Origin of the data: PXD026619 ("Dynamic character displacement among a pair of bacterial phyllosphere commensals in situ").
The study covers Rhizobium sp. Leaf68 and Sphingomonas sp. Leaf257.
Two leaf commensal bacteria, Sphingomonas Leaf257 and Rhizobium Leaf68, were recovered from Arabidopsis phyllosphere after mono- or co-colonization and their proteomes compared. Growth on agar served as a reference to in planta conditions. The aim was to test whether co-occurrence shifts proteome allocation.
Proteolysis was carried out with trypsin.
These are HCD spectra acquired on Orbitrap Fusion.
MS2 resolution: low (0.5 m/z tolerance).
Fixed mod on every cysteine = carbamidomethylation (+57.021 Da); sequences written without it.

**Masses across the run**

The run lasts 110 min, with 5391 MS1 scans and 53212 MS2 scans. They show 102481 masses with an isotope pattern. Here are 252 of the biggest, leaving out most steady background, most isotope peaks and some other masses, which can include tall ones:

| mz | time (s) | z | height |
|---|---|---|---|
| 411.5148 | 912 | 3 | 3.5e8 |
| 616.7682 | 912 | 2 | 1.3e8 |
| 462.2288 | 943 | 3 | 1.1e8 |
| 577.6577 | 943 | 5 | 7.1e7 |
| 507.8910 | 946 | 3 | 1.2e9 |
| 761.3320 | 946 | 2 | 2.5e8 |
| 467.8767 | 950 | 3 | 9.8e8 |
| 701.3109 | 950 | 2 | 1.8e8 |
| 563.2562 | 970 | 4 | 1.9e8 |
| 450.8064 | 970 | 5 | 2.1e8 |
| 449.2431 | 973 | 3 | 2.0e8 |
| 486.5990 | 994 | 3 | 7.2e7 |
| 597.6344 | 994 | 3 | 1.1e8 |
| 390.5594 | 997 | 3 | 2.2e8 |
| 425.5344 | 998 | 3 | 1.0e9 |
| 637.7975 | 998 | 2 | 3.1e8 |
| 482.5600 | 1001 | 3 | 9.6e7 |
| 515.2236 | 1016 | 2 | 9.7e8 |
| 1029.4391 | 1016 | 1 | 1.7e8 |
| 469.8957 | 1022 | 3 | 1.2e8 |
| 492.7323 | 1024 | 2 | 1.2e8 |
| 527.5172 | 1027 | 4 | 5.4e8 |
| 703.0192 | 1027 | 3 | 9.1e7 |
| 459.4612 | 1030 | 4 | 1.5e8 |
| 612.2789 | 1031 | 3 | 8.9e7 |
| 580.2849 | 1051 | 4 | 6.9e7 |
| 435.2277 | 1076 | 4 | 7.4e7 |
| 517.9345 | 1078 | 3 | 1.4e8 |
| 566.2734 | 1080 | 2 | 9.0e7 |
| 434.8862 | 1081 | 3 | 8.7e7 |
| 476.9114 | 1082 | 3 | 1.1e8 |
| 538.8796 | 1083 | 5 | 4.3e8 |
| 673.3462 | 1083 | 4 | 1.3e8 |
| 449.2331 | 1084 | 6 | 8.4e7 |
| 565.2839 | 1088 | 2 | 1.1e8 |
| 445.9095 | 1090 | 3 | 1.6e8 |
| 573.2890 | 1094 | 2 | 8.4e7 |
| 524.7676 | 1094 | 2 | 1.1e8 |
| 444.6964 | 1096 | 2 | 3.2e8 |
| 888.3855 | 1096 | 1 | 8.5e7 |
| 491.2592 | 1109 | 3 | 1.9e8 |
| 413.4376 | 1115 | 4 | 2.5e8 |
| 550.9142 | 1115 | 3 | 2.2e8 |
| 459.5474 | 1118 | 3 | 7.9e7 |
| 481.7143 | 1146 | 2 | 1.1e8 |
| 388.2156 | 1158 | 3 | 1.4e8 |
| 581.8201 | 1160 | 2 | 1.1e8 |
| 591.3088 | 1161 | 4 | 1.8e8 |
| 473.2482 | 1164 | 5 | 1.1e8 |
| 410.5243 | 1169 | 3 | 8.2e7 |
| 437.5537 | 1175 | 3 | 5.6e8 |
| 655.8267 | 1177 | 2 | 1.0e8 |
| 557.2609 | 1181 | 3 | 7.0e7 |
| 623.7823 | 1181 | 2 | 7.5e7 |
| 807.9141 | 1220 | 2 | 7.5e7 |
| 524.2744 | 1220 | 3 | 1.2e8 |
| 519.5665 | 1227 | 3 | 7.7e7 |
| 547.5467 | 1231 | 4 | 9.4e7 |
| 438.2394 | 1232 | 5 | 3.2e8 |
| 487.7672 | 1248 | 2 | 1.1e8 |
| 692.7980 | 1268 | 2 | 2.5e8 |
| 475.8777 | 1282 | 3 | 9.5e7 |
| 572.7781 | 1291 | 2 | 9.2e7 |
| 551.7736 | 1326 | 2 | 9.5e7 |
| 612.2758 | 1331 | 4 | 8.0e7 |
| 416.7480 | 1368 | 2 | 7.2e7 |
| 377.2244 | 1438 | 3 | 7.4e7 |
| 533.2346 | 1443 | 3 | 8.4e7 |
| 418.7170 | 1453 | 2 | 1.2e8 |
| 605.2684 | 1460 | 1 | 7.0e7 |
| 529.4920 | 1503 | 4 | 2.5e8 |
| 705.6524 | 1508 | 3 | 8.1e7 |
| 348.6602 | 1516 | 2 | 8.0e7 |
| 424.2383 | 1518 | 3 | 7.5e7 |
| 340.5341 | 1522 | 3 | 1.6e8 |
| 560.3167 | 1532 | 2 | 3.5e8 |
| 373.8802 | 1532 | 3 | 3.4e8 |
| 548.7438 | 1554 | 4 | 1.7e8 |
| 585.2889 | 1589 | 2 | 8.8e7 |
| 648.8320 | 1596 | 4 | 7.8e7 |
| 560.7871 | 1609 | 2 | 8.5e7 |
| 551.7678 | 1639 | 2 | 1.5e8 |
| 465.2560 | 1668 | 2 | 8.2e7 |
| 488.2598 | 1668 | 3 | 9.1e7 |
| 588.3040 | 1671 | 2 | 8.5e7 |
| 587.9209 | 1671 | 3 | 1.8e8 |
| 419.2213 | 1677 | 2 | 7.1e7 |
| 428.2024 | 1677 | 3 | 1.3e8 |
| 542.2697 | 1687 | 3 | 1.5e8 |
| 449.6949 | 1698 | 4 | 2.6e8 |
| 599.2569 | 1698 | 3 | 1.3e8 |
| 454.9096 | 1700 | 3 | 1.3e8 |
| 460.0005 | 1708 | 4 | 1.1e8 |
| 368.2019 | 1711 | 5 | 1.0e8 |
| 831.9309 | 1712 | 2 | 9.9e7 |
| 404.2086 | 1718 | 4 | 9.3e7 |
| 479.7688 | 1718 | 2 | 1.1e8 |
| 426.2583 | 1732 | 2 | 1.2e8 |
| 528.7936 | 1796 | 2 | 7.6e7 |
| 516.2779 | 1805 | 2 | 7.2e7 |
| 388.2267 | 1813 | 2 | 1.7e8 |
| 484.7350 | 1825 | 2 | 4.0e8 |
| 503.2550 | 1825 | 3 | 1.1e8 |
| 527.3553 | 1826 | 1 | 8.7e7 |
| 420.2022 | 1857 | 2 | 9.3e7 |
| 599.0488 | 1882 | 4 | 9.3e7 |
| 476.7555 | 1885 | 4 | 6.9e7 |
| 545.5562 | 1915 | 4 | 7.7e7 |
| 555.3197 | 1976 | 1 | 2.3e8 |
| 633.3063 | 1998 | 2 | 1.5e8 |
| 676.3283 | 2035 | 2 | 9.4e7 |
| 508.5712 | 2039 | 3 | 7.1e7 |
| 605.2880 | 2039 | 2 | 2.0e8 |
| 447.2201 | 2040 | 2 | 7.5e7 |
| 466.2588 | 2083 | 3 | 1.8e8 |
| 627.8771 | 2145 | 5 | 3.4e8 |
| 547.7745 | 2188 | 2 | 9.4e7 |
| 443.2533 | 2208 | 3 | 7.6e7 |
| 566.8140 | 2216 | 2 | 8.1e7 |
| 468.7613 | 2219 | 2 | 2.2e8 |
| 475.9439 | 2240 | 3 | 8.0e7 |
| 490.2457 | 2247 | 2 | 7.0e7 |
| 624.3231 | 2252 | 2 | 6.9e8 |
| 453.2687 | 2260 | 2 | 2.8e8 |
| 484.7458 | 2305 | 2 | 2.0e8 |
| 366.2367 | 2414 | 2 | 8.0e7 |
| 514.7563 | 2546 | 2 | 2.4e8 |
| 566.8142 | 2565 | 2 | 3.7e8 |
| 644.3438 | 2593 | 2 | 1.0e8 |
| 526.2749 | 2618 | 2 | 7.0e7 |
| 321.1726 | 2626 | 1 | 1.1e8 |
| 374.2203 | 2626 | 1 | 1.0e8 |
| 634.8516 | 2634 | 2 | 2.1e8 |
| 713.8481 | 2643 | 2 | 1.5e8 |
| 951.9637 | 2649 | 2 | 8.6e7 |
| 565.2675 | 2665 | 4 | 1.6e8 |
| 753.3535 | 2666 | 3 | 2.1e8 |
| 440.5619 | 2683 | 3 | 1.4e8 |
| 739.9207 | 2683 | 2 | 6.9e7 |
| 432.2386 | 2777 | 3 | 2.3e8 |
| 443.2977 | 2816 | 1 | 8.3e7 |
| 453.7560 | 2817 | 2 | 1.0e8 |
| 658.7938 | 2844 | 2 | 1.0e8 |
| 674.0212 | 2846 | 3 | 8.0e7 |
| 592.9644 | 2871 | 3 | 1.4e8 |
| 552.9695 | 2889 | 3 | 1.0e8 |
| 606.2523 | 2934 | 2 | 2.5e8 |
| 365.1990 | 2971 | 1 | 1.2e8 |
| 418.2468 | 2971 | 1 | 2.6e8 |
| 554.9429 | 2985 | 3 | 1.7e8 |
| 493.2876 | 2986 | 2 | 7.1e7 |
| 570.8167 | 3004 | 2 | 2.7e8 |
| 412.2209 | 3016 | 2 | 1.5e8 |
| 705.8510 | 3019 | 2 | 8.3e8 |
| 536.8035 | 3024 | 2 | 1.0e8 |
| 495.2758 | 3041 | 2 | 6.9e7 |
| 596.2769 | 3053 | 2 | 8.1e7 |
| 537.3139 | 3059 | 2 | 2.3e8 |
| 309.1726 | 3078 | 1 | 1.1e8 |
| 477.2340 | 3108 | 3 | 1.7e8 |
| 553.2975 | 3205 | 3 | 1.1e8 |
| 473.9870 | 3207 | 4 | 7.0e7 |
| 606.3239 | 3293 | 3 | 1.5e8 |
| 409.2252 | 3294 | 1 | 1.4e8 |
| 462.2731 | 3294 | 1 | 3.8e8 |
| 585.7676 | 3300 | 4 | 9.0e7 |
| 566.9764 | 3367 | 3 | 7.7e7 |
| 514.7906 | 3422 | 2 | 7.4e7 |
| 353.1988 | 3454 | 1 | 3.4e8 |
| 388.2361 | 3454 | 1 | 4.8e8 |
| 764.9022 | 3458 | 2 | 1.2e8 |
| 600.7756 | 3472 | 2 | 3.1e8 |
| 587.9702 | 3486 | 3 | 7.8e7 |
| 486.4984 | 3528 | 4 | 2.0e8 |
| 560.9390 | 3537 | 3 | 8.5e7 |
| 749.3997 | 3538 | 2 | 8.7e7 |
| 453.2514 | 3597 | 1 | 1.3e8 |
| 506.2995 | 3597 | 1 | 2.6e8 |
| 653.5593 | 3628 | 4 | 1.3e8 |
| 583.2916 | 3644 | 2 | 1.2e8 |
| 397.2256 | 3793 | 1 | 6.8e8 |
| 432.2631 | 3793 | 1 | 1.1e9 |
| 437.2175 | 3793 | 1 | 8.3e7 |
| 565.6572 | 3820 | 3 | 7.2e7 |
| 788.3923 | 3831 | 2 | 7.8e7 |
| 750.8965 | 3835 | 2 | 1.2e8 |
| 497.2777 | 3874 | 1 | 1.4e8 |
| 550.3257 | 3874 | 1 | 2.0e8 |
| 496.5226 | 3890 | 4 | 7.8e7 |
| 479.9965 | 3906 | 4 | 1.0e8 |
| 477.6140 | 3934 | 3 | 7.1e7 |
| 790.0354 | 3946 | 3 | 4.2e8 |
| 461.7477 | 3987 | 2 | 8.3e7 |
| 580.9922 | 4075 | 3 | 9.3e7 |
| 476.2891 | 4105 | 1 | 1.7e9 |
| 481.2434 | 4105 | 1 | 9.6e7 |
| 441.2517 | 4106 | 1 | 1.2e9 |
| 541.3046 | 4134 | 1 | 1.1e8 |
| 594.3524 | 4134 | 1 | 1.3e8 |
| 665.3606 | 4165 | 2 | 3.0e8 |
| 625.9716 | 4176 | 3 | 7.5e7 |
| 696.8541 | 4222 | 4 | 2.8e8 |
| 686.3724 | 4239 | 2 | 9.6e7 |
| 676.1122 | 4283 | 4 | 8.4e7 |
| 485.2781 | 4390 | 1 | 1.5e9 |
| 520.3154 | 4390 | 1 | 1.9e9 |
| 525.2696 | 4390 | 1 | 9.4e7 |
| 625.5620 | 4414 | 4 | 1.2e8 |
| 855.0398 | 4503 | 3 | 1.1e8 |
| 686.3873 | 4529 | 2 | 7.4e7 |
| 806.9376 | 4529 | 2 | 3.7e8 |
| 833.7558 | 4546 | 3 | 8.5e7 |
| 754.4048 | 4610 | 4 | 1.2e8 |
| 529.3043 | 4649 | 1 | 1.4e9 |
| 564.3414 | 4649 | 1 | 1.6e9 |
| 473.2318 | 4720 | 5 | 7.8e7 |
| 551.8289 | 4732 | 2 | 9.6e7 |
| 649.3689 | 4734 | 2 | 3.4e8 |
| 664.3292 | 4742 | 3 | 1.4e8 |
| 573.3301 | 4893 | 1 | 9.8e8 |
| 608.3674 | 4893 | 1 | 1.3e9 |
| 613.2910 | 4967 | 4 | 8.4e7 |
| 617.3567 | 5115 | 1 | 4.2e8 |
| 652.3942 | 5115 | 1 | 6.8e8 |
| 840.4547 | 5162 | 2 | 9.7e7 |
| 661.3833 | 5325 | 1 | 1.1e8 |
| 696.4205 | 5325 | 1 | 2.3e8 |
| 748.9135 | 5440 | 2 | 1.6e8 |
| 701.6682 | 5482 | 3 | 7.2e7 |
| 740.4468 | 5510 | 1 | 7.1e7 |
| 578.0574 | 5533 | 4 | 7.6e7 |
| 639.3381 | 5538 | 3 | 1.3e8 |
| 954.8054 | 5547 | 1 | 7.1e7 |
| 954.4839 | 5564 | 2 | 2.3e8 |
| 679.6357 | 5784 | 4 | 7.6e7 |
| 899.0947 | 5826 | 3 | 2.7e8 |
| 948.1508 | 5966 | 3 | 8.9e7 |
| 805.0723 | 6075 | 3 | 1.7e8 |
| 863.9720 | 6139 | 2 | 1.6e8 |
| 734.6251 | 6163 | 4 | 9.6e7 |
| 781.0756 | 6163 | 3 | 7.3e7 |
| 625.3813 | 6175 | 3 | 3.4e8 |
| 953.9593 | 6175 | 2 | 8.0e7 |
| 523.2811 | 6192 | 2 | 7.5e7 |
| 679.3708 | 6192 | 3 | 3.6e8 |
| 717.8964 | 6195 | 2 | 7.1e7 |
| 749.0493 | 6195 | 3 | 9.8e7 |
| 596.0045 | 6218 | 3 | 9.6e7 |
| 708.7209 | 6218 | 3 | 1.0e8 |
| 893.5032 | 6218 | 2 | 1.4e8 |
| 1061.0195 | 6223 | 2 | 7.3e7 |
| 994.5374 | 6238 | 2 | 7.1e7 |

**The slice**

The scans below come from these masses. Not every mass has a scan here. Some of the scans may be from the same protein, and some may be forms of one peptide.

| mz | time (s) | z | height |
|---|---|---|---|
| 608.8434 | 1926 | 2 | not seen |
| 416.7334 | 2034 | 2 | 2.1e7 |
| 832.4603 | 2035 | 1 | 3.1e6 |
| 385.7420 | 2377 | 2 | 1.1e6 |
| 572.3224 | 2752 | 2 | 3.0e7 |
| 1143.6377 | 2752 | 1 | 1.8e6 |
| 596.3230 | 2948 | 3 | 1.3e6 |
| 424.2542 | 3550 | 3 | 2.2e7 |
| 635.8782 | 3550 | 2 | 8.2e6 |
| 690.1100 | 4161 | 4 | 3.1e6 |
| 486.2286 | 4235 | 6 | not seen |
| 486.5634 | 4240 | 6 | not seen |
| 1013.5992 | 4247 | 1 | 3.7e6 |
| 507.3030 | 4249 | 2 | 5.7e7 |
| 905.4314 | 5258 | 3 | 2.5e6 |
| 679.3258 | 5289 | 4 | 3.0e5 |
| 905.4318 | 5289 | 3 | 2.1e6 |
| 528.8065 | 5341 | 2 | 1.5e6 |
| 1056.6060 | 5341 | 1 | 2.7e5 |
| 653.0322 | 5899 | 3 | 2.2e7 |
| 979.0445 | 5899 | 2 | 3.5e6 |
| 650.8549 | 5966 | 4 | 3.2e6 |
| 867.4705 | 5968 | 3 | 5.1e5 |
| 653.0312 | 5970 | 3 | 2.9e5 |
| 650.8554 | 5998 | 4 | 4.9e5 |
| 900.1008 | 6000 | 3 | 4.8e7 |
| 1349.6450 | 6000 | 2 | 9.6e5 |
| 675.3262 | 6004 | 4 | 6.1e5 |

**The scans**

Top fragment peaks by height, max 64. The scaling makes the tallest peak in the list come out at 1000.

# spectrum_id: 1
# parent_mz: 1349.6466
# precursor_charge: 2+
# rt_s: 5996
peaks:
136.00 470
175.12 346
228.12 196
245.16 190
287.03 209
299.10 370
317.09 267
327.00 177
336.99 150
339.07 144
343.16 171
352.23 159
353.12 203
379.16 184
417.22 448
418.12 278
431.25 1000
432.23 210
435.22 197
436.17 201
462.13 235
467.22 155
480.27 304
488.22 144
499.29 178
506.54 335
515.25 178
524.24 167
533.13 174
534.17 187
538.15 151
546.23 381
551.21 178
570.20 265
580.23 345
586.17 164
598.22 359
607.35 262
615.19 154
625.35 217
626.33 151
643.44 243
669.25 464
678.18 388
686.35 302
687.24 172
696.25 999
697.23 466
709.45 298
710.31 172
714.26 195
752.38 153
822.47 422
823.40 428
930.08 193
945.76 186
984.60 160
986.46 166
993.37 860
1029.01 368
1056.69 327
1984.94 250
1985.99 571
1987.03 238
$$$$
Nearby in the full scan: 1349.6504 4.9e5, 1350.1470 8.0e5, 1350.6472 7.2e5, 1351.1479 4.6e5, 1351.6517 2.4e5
Fragment ions: 136.00 -> imm Y, 175.12 -> y1, 228.12 -> b3-H2O, 299.10 -> b4-H2O, 317.09 -> b4, 431.25 -> y3, 432.23 -> y3+i, 462.13 -> b5-H2O, 480.27 -> b5, 546.23 -> y4, 615.19 -> a6, 625.35 -> b6-H2O, 643.44 -> b6, 686.35 -> a7, 696.25 -> b7-H2O, 697.23 -> b7-H2O+i, 709.45 -> y5, 710.31 -> y5+i, 714.26 -> b7, 822.47 -> y6, 993.37 -> y18^2, 1056.69 -> y8, 1984.94 -> y18
Best candidate: TGSAYYAPATSGIAMAEAYLYDQKR
ID confidence: 0.90

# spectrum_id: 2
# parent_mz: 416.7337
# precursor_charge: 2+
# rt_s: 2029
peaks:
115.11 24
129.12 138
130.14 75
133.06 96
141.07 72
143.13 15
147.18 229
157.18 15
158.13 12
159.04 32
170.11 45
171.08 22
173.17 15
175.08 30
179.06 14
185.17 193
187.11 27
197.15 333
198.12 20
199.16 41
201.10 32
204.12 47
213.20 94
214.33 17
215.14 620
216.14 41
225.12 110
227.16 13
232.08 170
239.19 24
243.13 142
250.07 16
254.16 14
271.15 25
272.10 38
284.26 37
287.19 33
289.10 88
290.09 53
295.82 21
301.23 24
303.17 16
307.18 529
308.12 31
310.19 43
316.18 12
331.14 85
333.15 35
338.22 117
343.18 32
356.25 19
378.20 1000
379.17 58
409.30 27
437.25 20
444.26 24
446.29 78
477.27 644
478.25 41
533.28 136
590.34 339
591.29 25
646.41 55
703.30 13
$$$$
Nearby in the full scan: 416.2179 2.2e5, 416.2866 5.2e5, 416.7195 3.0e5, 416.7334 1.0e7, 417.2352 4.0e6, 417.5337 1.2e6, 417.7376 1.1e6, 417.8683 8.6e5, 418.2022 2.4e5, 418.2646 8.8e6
Fragment ions: 129.12 -> y1-H2O, 147.18 -> y1, 215.14 -> a2, 225.12 -> b2-H2O, 239.19 -> y4^2, 243.13 -> b2, 289.10 -> y2-H2O, 307.18 -> y2, 338.22 -> b3-H2O, 378.20 -> y3, 379.17 -> y3+i, 477.27 -> y4, 478.25 -> y4+i, 590.34 -> y5, 591.29 -> y5+i
Best candidate: ELLVACK
ID confidence: 0.99

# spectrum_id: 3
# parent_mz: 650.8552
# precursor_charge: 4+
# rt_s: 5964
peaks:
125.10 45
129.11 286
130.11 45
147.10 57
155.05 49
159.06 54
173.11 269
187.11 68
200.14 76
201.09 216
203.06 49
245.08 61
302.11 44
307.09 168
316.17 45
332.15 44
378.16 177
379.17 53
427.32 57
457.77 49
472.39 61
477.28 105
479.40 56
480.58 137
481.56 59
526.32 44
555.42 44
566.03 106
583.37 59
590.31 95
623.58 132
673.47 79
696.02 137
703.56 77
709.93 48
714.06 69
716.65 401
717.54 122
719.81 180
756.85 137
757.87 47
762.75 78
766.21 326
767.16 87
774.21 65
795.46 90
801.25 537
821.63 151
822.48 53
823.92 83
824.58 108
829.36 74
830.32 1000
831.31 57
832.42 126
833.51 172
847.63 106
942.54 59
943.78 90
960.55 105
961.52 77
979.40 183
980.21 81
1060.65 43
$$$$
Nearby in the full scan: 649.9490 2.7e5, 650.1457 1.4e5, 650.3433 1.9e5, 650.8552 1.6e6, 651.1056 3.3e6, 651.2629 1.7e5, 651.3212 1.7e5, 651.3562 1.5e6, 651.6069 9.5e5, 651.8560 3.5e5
Against scan 2, the neutral mass is about 1767.94 Da heavier. The peaks in common include that scan's y1, y2, y3, y4 and y5.
Fragment ions: 129.11 -> y1-H2O, 147.10 -> y1, 173.11 -> a2, 201.09 -> b2, 307.09 -> y2, 316.17 -> b3, 378.16 -> y3, 379.17 -> y3+i, 477.28 -> y4, 566.03 -> y10^2, 590.31 -> y5, 623.58 -> y11^2 or y17-H2O^3, 696.02 -> y19^3, 716.65 -> y13^2, 766.21 -> y14^2, 801.25 -> y22^3, 829.36 -> b8, 830.32 -> y15^2, 832.42 -> y7, 943.78 -> y17^2, 960.55 -> y8, 961.52 -> y8+i, 979.40 -> y18^2
Best candidate: LSDEAKANLQVSVDAVKELLVACK
ID confidence: 0.99

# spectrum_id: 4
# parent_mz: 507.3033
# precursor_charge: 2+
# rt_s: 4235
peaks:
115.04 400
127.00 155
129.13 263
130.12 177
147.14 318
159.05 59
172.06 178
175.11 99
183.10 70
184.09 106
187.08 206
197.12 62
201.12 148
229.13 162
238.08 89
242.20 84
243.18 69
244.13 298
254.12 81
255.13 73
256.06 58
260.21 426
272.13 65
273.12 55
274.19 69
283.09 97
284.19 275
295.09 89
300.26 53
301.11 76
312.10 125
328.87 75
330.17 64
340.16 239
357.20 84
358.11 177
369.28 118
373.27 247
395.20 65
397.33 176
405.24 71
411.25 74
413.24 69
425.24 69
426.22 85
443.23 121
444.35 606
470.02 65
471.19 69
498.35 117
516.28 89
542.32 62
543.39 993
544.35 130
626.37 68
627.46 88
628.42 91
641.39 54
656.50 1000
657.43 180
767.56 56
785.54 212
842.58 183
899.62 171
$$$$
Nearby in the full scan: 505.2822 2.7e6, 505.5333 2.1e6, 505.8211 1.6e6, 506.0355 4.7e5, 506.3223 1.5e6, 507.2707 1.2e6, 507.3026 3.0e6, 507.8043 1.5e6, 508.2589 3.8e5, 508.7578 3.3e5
Fragment ions: 115.04 -> b2, 129.13 -> y1-H2O, 147.14 -> y1, 172.06 -> b3, 201.12 -> a4, 229.13 -> b4, 242.20 -> y2-H2O, 260.21 -> y2, 272.13 -> y5^2, 328.87 -> y6^2, 330.17 -> a5, 340.16 -> b5-H2O, 358.11 -> b5, 373.27 -> y3, 443.23 -> a6, 444.35 -> y4, 471.19 -> b6, 498.35 -> p-H2O^2, 542.32 -> a7, 543.39 -> y5, 544.35 -> y5+i, 641.39 -> b8, 656.50 -> y6, 657.43 -> y6+i, 767.56 -> y7-H2O, 785.54 -> y7, 842.58 -> y8, 899.62 -> y9
Best candidate: GGGGEIVALLK
ID confidence: 0.99

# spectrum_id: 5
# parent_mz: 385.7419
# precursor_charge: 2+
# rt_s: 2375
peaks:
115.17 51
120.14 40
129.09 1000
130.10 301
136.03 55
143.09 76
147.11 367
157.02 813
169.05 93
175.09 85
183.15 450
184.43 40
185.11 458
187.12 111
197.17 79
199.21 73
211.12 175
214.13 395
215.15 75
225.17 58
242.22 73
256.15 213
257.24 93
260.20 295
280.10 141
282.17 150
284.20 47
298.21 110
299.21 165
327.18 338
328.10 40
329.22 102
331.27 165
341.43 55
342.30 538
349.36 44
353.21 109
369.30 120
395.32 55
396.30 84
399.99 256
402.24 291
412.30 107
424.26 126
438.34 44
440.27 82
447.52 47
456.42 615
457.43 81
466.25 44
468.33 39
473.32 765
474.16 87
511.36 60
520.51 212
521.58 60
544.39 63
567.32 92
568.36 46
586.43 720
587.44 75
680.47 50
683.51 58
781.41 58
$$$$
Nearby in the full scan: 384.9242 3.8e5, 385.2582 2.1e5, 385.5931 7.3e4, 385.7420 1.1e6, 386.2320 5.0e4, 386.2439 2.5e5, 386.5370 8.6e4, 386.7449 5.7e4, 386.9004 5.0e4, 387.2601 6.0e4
Fragment ions: 129.09 -> y1-H2O, 147.11 -> y1, 157.02 -> a2, 185.11 -> b2, 242.22 -> y2-H2O, 260.20 -> y2, 280.10 -> b3-H2O, 298.21 -> b3, 331.27 -> y3, 342.30 -> y7^2, 369.30 -> b4, 402.24 -> y4, 412.30 -> a5, 440.27 -> b5, 473.32 -> y5, 474.16 -> y5+i, 511.36 -> b6, 586.43 -> y6, 587.44 -> y6+i, 683.51 -> y7
Best candidate: SPLAAALK
ID confidence: 0.99

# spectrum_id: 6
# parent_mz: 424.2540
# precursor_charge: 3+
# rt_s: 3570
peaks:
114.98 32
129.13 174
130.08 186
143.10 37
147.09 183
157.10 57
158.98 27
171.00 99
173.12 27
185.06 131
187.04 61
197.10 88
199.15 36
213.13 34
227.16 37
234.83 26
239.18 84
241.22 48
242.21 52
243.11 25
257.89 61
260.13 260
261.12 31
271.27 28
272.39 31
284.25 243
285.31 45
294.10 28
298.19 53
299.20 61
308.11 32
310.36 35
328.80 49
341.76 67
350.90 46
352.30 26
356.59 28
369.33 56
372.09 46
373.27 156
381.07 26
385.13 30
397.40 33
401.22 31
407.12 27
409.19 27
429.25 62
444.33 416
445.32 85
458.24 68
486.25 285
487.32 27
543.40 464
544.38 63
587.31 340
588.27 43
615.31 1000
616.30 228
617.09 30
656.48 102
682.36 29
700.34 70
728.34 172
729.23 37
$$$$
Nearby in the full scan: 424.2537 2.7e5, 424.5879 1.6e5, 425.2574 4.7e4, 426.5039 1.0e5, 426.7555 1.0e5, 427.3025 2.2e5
Against scan 4, this peptide measures about 257.15 Da heavier. Shared peaks include scan 4's y1, y2, y3, y4, y5, y6 and y6^2. Moved by the same mass: that scan's b3 to 429.25 (b5 here), b4 to 486.25 (b6 here), b5 to 615.31 (b7 here), b6 to 728.34 (b8 here).
Fragment ions: 129.13 -> y1-H2O, 130.08 -> y1-NH3 or b2^2, 147.09 -> y1, 242.21 -> y2-H2O, 260.13 -> y2, 298.19 -> b3-NH3, 308.11 -> b7^2, 328.80 -> y6^2, 373.27 -> y3, 429.25 -> b5, 444.33 -> y4, 445.32 -> y4+i, 486.25 -> b6, 487.32 -> b6+i, 543.40 -> y5, 544.38 -> y5+i, 615.31 -> b7, 616.30 -> b7+i, 656.48 -> y6, 728.34 -> b8, 729.23 -> b8+i
Best candidate: TRGGGGEIVALLK
ID confidence: 0.99

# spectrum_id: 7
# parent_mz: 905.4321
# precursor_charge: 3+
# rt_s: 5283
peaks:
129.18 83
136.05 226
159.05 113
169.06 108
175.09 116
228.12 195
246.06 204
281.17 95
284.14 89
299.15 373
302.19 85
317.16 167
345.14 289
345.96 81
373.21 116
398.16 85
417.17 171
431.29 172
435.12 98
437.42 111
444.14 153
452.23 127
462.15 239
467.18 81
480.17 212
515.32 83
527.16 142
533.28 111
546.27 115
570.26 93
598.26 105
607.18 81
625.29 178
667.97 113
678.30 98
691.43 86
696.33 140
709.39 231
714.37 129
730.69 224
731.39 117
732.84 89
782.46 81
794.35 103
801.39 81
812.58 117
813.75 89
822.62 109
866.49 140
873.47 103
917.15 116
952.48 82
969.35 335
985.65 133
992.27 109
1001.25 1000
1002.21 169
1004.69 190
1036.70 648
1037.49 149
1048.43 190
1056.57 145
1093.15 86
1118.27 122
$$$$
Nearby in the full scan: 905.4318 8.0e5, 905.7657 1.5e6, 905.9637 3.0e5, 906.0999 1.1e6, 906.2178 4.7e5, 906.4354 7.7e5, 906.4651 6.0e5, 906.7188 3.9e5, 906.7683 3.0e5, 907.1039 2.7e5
Compared with scan 1, this peptide measures about 16.00 Da heavier. Recurring here: scan 1's b4, b5, b7, y1, y3, y4, y5 and y8. Moved by the same mass, divided by the ion's charge: that scan's y18^2 to 1001.25.
Fragment ions: 136.05 -> imm Y, 159.05 -> b2, 175.09 -> y1, 228.12 -> b3-H2O, 246.06 -> b3, 299.15 -> b4-H2O, 317.16 -> b4, 431.29 -> y3, 452.23 -> a5, 480.17 -> b5, 546.27 -> y4, 625.29 -> b6-H2O, 691.43 -> y19^3 or y5-H2O, 696.33 -> b7-H2O, 709.39 -> y5, 714.37 -> b7, 866.49 -> y15^2, 917.15 -> y16^2, 952.48 -> y17^2, 985.65 -> y7, 1001.25 -> y18^2, 1036.70 -> y19^2, 1056.57 -> y8, 1118.27 -> y20^2
Best candidate: TGSAYYAPATSGIAM[+15.9949]AEAYLYDQKR
ID confidence: 0.99

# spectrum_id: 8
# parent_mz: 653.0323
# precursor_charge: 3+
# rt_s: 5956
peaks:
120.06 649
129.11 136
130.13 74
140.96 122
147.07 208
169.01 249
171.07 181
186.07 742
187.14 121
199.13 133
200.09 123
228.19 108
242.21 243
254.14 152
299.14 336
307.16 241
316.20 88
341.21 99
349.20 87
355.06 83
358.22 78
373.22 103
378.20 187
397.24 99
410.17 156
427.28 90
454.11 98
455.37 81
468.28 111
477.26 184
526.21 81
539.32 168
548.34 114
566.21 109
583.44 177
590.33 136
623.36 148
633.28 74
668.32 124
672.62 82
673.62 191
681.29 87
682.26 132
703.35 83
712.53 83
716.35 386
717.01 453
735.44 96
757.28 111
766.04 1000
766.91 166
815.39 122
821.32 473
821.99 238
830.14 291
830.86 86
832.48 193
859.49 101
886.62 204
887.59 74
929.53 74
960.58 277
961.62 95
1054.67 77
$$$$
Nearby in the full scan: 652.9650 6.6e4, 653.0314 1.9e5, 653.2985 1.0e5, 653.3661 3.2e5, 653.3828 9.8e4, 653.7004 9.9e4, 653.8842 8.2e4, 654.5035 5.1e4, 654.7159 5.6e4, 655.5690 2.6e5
Relative to scan 3, the neutral mass is about 643.32 Da lighter. The peaks in common include scan 3's y3, y4, y5, y7, y8, y13^2, y14^2 and y15^2. Shifted by that mass: scan 3's b8 to 186.07 (b2 here).
Fragment ions: 129.11 -> y1-H2O, 147.07 -> y1, 186.07 -> b2, 299.14 -> b3, 307.16 -> y2, 378.20 -> y3, 427.28 -> b4, 477.26 -> y4, 590.33 -> y5, 623.36 -> y11^2, 703.35 -> y6, 712.53 -> b7, 716.35 -> y13^2, 766.04 -> y14^2, 830.14 -> y15^2, 832.48 -> y7, 886.62 -> y16^2, 960.58 -> y8, 961.62 -> y8+i
Best candidate: ANLQVSVDAVKELLVACK
ID confidence: 0.99

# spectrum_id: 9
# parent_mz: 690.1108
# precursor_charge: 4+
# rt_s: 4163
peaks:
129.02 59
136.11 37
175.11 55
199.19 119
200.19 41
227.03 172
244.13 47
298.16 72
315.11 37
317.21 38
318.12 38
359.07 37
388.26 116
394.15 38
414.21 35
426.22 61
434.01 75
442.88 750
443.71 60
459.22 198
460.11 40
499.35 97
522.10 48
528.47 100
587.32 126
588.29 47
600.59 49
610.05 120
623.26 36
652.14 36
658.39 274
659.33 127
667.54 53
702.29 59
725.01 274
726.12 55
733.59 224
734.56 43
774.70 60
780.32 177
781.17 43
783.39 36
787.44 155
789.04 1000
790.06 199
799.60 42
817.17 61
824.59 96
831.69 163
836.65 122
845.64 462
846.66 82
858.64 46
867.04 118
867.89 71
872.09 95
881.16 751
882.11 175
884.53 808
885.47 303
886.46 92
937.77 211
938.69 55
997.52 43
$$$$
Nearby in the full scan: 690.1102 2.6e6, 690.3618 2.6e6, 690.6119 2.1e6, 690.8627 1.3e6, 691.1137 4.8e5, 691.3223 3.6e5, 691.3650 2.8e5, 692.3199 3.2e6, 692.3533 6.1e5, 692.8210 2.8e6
Fragment ions: 136.11 -> imm Y, 175.11 -> y1, 317.21 -> y3, 388.26 -> y4, 442.88 -> y9^2, 459.22 -> y5, 460.11 -> y5+i, 499.35 -> y10^2, 528.47 -> b10^2, 587.32 -> y6, 588.29 -> y6+i, 610.05 -> b11^2, 658.39 -> y7, 659.33 -> y7+i, 667.54 -> b12^2, 725.01 -> b13^2, 787.44 -> y8, 789.04 -> b14^2, 836.65 -> b15-H2O^2, 845.64 -> b15^2, 872.09 -> b16-H2O^2, 881.16 -> b16^2, 884.53 -> y9, 885.47 -> y9+i, 937.77 -> b17^2, 997.52 -> y10
Best candidate: KGDVGTLREVYDDQLALPEAQAAAAR
ID confidence: 0.99

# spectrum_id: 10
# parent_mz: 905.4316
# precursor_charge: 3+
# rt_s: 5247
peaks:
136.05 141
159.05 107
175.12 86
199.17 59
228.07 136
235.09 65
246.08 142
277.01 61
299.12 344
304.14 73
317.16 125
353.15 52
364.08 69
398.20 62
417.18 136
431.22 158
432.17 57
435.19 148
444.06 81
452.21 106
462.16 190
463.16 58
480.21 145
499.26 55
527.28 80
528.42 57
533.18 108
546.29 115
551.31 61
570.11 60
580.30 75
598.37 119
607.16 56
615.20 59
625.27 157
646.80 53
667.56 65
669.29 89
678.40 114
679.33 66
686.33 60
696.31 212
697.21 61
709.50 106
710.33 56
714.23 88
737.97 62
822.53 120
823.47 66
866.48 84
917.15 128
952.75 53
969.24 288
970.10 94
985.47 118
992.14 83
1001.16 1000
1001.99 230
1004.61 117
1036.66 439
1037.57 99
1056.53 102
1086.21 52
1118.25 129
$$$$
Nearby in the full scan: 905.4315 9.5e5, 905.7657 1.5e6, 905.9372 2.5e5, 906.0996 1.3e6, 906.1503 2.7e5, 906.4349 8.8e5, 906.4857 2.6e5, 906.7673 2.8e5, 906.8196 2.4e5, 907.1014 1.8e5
The same precursor as scan 7. Recurring here: scan 7's y7, y8, y15^2, y16^2, y17^2, y18^2, y19^2 and y20^2.
Fragment ions: 136.05 -> imm Y, 159.05 -> b2, 175.12 -> y1, 228.07 -> b3-H2O, 246.08 -> b3, 299.12 -> b4-H2O, 317.16 -> b4, 431.22 -> y3, 432.17 -> y3+i, 452.21 -> a5, 462.16 -> b5-H2O, 463.16 -> b5-H2O+i, 480.21 -> b5, 546.29 -> y4, 625.27 -> b6-H2O, 686.33 -> a7, 696.31 -> b7-H2O, 697.21 -> b7-H2O+i, 709.50 -> y5, 710.33 -> y5+i, 714.23 -> b7, 737.97 -> y12^2, 822.53 -> y6, 823.47 -> y6+i, 866.48 -> y15^2, 917.15 -> y16^2, 952.75 -> y17^2, 985.47 -> y7, 992.14 -> y18-H2O^2, 1001.16 -> y18^2, 1036.66 -> y19^2, 1056.53 -> y8, 1118.25 -> y20^2
Best candidate: TGSAYYAPATSGIAM[+15.9949]AEAYLYDQKR
ID confidence: 0.99

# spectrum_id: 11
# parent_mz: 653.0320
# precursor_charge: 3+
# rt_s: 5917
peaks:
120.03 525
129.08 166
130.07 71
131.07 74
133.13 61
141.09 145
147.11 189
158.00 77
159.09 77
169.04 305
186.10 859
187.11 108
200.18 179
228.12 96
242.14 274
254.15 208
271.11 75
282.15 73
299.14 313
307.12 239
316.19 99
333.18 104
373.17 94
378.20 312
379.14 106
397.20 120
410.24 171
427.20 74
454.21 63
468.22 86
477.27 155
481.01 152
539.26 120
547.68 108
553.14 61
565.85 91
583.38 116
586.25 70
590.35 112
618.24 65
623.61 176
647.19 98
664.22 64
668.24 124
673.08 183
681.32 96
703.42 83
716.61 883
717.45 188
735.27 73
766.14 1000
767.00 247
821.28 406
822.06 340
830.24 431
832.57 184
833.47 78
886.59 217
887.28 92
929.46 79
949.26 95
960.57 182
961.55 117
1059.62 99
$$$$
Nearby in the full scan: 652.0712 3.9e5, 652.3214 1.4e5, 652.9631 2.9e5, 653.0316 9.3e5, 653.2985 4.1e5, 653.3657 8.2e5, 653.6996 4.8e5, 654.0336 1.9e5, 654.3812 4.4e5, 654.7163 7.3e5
The same precursor as scan 8. The peaks in common include scan 8's y6, y7, y8, y11^2, y13^2, y14^2, y15^2 and y16^2.
Fragment ions: 129.08 -> y1-H2O, 147.11 -> y1, 158.00 -> a2, 169.04 -> b2-NH3, 186.10 -> b2, 271.11 -> a3, 282.15 -> b3-NH3, 299.14 -> b3, 307.12 -> y2, 378.20 -> y3, 379.14 -> y3+i, 427.20 -> b4, 477.27 -> y4, 481.01 -> y8^2, 565.85 -> y10^2, 590.35 -> y5, 623.61 -> y11^2, 647.19 -> p-H2O^3, 673.08 -> y12^2, 703.42 -> y6, 716.61 -> y13^2, 766.14 -> y14^2, 830.24 -> y15^2, 832.57 -> y7, 833.47 -> y7+i, 886.59 -> y16^2, 960.57 -> y8, 961.55 -> y8+i, 1059.62 -> y9
Best candidate: ANLQVSVDAVKELLVACK
ID confidence: 0.99

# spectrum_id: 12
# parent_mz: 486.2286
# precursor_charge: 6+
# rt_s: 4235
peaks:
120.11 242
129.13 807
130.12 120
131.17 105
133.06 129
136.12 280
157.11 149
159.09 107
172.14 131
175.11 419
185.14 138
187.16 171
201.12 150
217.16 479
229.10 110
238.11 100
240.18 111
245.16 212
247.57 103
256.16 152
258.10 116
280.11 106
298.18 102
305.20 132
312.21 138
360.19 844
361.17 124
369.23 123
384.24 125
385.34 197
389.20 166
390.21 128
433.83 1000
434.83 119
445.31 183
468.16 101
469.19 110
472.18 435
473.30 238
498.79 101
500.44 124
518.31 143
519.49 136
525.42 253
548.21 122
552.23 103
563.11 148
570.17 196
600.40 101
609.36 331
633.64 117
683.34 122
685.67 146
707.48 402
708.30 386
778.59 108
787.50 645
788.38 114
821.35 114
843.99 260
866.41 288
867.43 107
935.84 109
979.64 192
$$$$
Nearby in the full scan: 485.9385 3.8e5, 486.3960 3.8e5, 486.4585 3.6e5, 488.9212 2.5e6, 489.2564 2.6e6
Fragment ions: 120.11 -> imm F, 175.11 -> y1, 217.16 -> a2, 245.16 -> b2, 305.20 -> y4^2, 312.21 -> y2, 360.19 -> b3, 361.17 -> b3+i, 385.34 -> y5^2, 433.83 -> y6^2, 445.31 -> a4, 472.18 -> y3, 609.36 -> y4, 707.48 -> y10^2, 787.50 -> y11^2, 843.99 -> y12^2, 866.41 -> y6, 867.43 -> y6+i, 979.64 -> y15^2
Best candidate: MLDLAGEKPSALLCFERDPCHCHR
ID confidence: 0.99

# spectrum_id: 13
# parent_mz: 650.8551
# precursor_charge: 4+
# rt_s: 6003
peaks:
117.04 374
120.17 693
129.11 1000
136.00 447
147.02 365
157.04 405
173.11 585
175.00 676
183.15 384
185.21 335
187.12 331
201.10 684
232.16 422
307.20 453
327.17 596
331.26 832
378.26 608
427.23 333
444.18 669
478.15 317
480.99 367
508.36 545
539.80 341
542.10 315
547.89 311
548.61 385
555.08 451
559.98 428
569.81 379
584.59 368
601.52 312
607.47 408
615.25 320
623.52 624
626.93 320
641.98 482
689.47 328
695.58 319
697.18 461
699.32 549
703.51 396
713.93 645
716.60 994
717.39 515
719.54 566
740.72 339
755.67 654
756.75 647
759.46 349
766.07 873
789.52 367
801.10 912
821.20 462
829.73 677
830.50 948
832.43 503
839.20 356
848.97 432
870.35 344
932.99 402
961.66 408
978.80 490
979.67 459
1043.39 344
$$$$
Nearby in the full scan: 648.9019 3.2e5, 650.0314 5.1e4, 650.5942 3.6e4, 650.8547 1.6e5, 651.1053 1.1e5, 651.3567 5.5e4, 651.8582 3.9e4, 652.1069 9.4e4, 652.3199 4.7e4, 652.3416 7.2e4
Same precursor as scan 3. Shared peaks include scan 3's b2, y1, y2, y3, y7, y13^2 and y14^2.
Fragment ions: 147.02 -> y1, 173.11 -> a2, 201.10 -> b2, 307.20 -> y2, 378.26 -> y3, 703.51 -> y6, 716.60 -> y13^2, 766.07 -> y14^2, 821.20 -> b16^2, 832.43 -> y7, 1043.39 -> y19^2
Best candidate: LSDEAKANLQVSVDAVKELLVACK
ID confidence: 0.99

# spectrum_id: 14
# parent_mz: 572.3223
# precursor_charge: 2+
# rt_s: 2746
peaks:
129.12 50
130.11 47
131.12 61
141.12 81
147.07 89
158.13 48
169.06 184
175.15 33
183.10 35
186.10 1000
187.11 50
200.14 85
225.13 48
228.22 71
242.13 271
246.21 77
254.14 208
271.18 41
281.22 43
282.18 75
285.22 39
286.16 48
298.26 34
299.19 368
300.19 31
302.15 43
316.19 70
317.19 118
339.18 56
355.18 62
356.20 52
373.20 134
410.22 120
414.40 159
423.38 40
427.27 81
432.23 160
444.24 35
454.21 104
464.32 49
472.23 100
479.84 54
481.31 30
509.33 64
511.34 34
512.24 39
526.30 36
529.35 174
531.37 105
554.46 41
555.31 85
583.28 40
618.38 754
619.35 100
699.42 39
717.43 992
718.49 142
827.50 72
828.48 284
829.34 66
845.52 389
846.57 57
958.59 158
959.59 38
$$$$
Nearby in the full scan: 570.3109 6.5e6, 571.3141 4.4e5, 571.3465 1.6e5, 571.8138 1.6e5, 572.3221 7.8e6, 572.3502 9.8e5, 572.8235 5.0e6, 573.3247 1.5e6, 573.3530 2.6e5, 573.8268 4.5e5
Compared with scan 11, this peptide measures about 813.44 Da lighter. The peaks in common include that scan's b2, b3, b4 and y1. Shifted by that mass, divided by the ion's charge: that scan's y9 to 246.21 (y2 here), y15^2 to 423.38 (y8^2 here), y16^2 to 479.84 (y9^2 here).
Fragment ions: 129.12 -> y1-H2O, 147.07 -> y1, 158.13 -> a2, 169.06 -> b2-NH3, 186.10 -> b2, 228.22 -> y2-H2O, 246.21 -> y2, 271.18 -> a3, 281.22 -> b3-H2O, 282.18 -> b3-NH3, 299.19 -> b3, 317.19 -> y3, 410.22 -> b4-NH3, 423.38 -> y8^2, 427.27 -> b4, 432.23 -> y4, 479.84 -> y9^2, 509.33 -> b5-NH3, 526.30 -> b5, 531.37 -> y5, 618.38 -> y6, 619.35 -> y6+i, 699.42 -> y7-H2O, 717.43 -> y7, 718.49 -> y7+i, 828.48 -> y8-NH3, 829.34 -> y8-NH3+i, 845.52 -> y8, 846.57 -> y8+i, 958.59 -> y9, 959.59 -> y9+i
Best candidate: ANLQVSVDAVK
ID confidence: 0.99

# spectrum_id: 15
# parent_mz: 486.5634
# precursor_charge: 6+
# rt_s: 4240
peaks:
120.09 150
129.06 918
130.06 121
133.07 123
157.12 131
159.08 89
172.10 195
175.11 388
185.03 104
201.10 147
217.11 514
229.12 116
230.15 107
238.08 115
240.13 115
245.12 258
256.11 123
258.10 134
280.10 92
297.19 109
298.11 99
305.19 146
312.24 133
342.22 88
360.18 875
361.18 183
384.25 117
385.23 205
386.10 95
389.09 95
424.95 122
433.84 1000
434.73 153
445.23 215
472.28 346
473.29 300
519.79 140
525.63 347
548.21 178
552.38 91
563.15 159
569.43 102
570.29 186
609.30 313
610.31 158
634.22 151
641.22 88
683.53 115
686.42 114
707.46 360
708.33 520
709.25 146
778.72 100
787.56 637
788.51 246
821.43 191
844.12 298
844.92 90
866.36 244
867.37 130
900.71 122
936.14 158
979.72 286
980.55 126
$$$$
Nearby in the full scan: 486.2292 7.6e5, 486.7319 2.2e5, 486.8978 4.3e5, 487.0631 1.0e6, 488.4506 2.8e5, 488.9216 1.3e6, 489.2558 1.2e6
Fragment ions: 120.09 -> imm F, 175.11 -> y1, 217.11 -> a2, 245.12 -> b2, 305.19 -> y4^2, 312.24 -> y2, 360.18 -> b3, 361.18 -> b3+i, 385.23 -> y5^2, 433.84 -> y6^2, 445.23 -> a4, 472.28 -> y3, 569.43 -> y8^2, 609.30 -> y4, 610.31 -> y4+i, 707.46 -> y10^2, 787.56 -> y11^2, 844.12 -> y12^2, 866.36 -> y6, 867.37 -> y6+i, 900.71 -> y13^2, 936.14 -> y14^2, 979.72 -> y15^2
Best candidate: MLDLAGEKPSALLCFERDPCHCHR as its M+2 isotope
ID confidence: 0.99

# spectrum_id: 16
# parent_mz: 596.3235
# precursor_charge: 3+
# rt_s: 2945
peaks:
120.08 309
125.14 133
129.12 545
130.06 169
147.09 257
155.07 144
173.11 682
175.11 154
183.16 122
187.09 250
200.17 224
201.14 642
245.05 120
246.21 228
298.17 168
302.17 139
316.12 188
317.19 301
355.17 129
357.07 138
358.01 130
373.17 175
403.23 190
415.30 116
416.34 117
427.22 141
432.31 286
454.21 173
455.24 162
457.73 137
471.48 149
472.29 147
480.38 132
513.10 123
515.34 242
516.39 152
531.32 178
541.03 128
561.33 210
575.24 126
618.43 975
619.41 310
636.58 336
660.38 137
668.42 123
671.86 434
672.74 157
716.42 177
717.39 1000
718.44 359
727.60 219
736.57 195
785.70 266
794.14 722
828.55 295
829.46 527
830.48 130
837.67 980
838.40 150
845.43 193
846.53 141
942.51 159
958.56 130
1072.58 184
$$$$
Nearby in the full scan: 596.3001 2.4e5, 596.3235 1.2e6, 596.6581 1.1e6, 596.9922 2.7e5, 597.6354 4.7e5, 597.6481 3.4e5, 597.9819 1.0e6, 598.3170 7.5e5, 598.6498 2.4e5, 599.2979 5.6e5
Against scan 14, this peptide measures about 643.32 Da heavier. The peaks in common include that scan's y2, y3, y4, y5, y6, y7, y8 and y9. Shifted by that mass: that scan's b2 to 829.46 (b8 here), b3 to 942.51 (b9 here).
Fragment ions: 129.12 -> y1-H2O, 147.09 -> y1, 173.11 -> a2, 183.16 -> b2-H2O, 201.14 -> b2, 246.21 -> y2, 298.17 -> b3-H2O, 316.12 -> b3, 317.19 -> y3, 415.30 -> b8^2 or y4-NH3, 427.22 -> b4-H2O, 432.31 -> y4, 531.32 -> y5, 618.43 -> y6, 619.41 -> y6+i, 636.58 -> y12^2, 671.86 -> y13^2, 717.39 -> y7, 718.44 -> y7+i, 736.57 -> y14^2, 794.14 -> y15^2, 829.46 -> b8, 830.48 -> b8+i, 837.67 -> y16^2, 845.43 -> y8, 942.51 -> b9, 958.56 -> y9, 1072.58 -> y10
Best candidate: LSDEAKANLQVSVDAVK
ID confidence: 0.99

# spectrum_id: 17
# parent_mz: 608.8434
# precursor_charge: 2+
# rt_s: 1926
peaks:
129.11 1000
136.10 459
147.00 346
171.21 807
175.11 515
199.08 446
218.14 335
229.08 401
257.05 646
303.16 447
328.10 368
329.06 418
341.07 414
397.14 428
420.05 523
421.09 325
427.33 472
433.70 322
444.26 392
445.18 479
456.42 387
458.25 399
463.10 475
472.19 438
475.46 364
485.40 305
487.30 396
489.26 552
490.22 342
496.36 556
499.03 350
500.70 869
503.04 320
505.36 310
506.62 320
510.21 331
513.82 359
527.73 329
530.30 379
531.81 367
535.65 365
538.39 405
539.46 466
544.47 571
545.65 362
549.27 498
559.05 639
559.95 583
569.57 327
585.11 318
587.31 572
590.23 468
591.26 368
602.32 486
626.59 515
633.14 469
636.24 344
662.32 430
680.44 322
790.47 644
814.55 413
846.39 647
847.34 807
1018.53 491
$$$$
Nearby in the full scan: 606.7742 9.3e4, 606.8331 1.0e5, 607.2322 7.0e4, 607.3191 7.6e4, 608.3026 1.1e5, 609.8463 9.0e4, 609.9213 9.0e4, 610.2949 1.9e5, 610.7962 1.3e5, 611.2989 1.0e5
Fragment ions: 129.11 -> y1-H2O, 147.00 -> y1, 171.21 -> a2, 199.08 -> b2, 218.14 -> y2, 328.10 -> b3, 427.33 -> b4, 549.27 -> y5, 662.32 -> y6, 790.47 -> y7, 1018.53 -> y9
Best candidate: VVEVKLSDEAK
ID confidence: 0.99

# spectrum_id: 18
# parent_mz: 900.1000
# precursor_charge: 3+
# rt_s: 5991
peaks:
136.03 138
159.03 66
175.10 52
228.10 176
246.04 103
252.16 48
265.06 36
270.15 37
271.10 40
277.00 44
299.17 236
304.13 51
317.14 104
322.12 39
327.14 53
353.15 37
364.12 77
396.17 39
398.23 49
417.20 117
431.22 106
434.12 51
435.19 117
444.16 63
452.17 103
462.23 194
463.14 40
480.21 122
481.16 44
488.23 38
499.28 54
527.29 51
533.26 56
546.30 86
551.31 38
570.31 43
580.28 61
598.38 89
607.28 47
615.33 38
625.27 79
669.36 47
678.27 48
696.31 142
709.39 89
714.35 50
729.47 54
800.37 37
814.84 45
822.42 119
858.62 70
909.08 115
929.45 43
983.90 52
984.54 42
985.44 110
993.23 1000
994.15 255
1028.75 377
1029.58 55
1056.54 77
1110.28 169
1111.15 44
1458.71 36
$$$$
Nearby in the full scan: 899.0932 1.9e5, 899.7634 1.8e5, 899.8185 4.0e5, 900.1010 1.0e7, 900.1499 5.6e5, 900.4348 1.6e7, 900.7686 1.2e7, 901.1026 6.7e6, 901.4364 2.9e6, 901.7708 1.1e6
The same neutral mass as scan 1, in a different charge state and at about the same time. Shared peaks include scan 1's b7, y1, y3, y4, y5, y6, y8 and y18^2.
Fragment ions: 136.03 -> imm Y, 159.03 -> b2, 175.10 -> y1, 228.10 -> b3-H2O, 246.04 -> b3, 299.17 -> b4-H2O, 317.14 -> b4, 431.22 -> y3, 452.17 -> a5, 462.23 -> b5-H2O, 463.14 -> b5-H2O+i, 480.21 -> b5, 481.16 -> b5+i, 546.30 -> y4, 625.27 -> b6-H2O, 696.31 -> b7-H2O, 709.39 -> y5, 714.35 -> b7, 814.84 -> y14^2, 822.42 -> y6, 858.62 -> y15^2, 909.08 -> y16^2, 985.44 -> y7, 993.23 -> y18^2, 1028.75 -> y19^2, 1056.54 -> y8, 1110.28 -> y20^2, 1458.71 -> y12
Best candidate: TGSAYYAPATSGIAMAEAYLYDQKR
ID confidence: 0.99

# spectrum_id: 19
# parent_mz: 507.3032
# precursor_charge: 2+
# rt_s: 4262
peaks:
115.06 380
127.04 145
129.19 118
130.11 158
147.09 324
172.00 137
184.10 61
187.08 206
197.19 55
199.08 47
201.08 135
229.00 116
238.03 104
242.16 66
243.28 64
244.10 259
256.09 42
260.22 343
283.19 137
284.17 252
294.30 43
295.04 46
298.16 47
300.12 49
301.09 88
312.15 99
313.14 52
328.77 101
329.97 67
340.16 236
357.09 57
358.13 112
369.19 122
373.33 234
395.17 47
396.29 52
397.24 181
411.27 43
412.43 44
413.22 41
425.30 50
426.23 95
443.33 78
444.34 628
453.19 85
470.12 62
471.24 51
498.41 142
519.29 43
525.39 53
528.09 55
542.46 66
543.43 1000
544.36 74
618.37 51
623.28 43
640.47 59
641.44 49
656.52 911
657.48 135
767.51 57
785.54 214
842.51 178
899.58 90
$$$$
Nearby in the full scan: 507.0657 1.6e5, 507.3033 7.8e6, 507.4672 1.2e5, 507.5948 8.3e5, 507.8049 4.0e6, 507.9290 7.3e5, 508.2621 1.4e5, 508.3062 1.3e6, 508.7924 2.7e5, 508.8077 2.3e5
The same precursor as scan 4 and at about the same time. The peaks in common include that scan's y3, y4, y5, y6, y6^2, y7, y8 and y9.
Fragment ions: 115.06 -> b2, 129.19 -> y1-H2O, 130.11 -> y1-NH3, 147.09 -> y1, 172.00 -> b3, 201.08 -> a4, 229.00 -> b4, 242.16 -> y2-H2O, 260.22 -> y2, 328.77 -> y6^2, 340.16 -> b5-H2O, 358.13 -> b5, 373.33 -> y3, 426.23 -> y4-H2O, 443.33 -> a6, 444.34 -> y4, 453.19 -> b6-H2O, 471.24 -> b6, 498.41 -> p-H2O^2, 525.39 -> y5-H2O, 543.43 -> y5, 544.36 -> y5+i, 623.28 -> b8-H2O, 656.52 -> y6, 657.48 -> y6+i, 767.51 -> y7-H2O, 785.54 -> y7, 842.51 -> y8, 899.58 -> y9
Best candidate: GGGGEIVALLK
ID confidence: 0.99

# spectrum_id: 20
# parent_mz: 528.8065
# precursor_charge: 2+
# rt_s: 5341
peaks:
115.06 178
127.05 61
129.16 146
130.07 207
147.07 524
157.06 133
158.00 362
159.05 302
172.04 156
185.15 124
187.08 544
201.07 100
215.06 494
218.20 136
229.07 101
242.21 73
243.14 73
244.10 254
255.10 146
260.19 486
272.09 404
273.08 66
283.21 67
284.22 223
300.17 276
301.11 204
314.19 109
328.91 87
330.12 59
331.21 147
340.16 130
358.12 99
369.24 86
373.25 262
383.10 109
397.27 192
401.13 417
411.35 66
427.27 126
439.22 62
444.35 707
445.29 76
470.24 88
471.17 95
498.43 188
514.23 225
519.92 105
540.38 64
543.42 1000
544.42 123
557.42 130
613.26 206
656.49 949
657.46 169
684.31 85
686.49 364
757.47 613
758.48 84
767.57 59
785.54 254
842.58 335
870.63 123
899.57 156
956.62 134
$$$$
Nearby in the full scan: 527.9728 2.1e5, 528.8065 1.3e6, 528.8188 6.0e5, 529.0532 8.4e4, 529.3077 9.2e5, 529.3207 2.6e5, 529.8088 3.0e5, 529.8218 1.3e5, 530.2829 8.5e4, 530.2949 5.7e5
Compared with scan 4, this peptide measures about 43.01 Da heavier. The peaks in common include scan 4's y3, y4, y5, y6, y6^2, y7, y8 and y9. Shifted by that mass: that scan's b2 to 158.00, b3 to 215.06, b4 to 272.09, b5 to 401.13, b6 to 514.23.
Fragment ions: 129.16 -> y1-H2O, 130.07 -> a2 or y1-NH3, 147.07 -> y1, 158.00 -> b2, 187.08 -> a3, 215.06 -> b3, 242.21 -> y2-H2O, 244.10 -> a4, 260.19 -> y2, 272.09 -> b4, 328.91 -> y6^2, 373.25 -> y3, 383.10 -> b5-H2O, 401.13 -> b5, 427.27 -> y4-NH3, 444.35 -> y4, 445.29 -> y4+i, 514.23 -> b6, 519.92 -> p-H2O^2, 543.42 -> y5, 544.42 -> y5+i, 613.26 -> b7, 656.49 -> y6, 657.46 -> y6+i, 684.31 -> b8, 767.57 -> y7-H2O, 785.54 -> y7, 842.58 -> y8, 899.57 -> y9, 956.62 -> y10
Best candidate: [+43.0058]-GGGGEIVALLK
ID confidence: 0.90

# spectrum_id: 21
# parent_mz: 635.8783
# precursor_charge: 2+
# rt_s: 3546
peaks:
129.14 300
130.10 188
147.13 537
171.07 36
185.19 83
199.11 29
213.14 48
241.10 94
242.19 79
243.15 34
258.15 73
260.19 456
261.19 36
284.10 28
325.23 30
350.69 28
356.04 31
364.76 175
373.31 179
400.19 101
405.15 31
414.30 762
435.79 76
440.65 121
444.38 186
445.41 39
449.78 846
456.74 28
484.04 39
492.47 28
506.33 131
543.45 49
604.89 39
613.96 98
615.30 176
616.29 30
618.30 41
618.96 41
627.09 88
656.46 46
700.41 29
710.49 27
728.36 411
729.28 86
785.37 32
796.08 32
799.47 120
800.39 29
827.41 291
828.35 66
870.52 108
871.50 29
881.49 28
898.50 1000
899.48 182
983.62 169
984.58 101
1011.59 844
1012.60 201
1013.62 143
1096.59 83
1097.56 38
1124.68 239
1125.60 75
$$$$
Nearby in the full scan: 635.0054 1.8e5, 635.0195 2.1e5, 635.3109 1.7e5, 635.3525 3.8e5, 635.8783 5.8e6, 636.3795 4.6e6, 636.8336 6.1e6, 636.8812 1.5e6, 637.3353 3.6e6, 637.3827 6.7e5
The same neutral mass as scan 6, in a different charge state and at about the same time. The peaks in common include that scan's b7, b8, y1, y2, y3, y4, y5 and y6.
Fragment ions: 129.14 -> y1-H2O, 147.13 -> y1, 241.10 -> b2-NH3, 258.15 -> b2, 260.19 -> y2, 364.76 -> b8^2, 373.31 -> y3, 414.30 -> b9^2, 444.38 -> y4, 445.41 -> y4+i, 449.78 -> b10^2, 506.33 -> b11^2, 543.45 -> y5, 615.30 -> b7, 616.29 -> b7+i, 627.09 -> p-H2O^2, 656.46 -> y6, 700.41 -> a8, 710.49 -> b8-H2O, 728.36 -> b8, 729.28 -> b8+i, 799.47 -> a9, 827.41 -> b9, 828.35 -> b9+i, 870.52 -> a10, 898.50 -> b10, 983.62 -> a11, 1011.59 -> b11, 1012.60 -> b11+i, 1013.62 -> y11, 1124.68 -> b12, 1125.60 -> b12+i
Best candidate: TRGGGGEIVALLK
ID confidence: 0.99

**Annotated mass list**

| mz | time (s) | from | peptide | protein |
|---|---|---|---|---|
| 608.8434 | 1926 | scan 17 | VVEVKLSDEAK | mdh |
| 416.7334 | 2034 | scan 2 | ELLVACK | mdh |
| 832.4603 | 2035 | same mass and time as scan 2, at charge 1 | ELLVACK | mdh |
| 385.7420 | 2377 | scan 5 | SPLAAALK | DUF488 domain-containing protein (A0ABU5LQN3) |
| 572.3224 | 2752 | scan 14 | ANLQVSVDAVK | mdh |
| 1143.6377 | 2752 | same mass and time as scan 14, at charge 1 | ANLQVSVDAVK | mdh |
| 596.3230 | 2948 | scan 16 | LSDEAKANLQVSVDAVK | mdh |
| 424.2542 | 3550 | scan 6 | TRGGGGEIVALLK | mdh |
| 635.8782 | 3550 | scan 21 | TRGGGGEIVALLK | mdh |
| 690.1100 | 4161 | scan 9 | KGDVGTLREVYDDQLALPEAQAAAAR | DUF488 domain-containing protein (A0ABU5LQN3) |
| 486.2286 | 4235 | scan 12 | MLDLAGEKPSALLCFERDPCHCHR | DUF488 domain-containing protein (A0ABU5LQN3) |
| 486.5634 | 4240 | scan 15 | MLDLAGEKPSALLCFERDPCHCHR as its M+2 isotope | DUF488 domain-containing protein (A0ABU5LQN3) |
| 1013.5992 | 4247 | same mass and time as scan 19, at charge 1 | GGGGEIVALLK | mdh |
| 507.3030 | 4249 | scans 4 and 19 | GGGGEIVALLK | mdh |
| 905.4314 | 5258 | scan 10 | TGSAYYAPATSGIAM[+15.9949]AEAYLYDQKR | mdh |
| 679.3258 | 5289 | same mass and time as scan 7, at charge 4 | TGSAYYAPATSGIAM[+15.9949]AEAYLYDQKR | mdh |
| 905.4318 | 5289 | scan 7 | TGSAYYAPATSGIAM[+15.9949]AEAYLYDQKR | mdh |
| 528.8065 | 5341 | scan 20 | [+43.0058]-GGGGEIVALLK | mdh |
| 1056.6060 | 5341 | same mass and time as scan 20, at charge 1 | [+43.0058]-GGGGEIVALLK | mdh |
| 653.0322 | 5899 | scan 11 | ANLQVSVDAVKELLVACK | mdh |
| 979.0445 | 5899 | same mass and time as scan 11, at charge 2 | ANLQVSVDAVKELLVACK | mdh |
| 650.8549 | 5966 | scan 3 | LSDEAKANLQVSVDAVKELLVACK | mdh |
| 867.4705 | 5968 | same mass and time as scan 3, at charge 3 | LSDEAKANLQVSVDAVKELLVACK | mdh |
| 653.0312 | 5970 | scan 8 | ANLQVSVDAVKELLVACK | mdh |
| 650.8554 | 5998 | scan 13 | LSDEAKANLQVSVDAVKELLVACK | mdh |
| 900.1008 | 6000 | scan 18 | TGSAYYAPATSGIAMAEAYLYDQKR | mdh |
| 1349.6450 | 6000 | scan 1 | TGSAYYAPATSGIAMAEAYLYDQKR | mdh |
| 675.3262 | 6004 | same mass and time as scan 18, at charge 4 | TGSAYYAPATSGIAMAEAYLYDQKR | mdh |

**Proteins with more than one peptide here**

- Scans 1, 2, 3, 4, 6, 7, 8, 10, 11, 13, 14, 16, 17, 18, 19, 20 and 21: 9 peptides of Malate dehydrogenase (mdh, A0A7Y7QVV7, Sphingomonas sanguinis). These scans cover residues 215-252 and 285-313 of its 320 residues.
- Scans 5, 9, 12 and 15: 3 peptides of DUF488 domain-containing protein (N4G62_09420, A0ABU5LQN3, Sphingomonas sanguinis). These scans cover residues 46-53 and 77-126 of its 144 residues.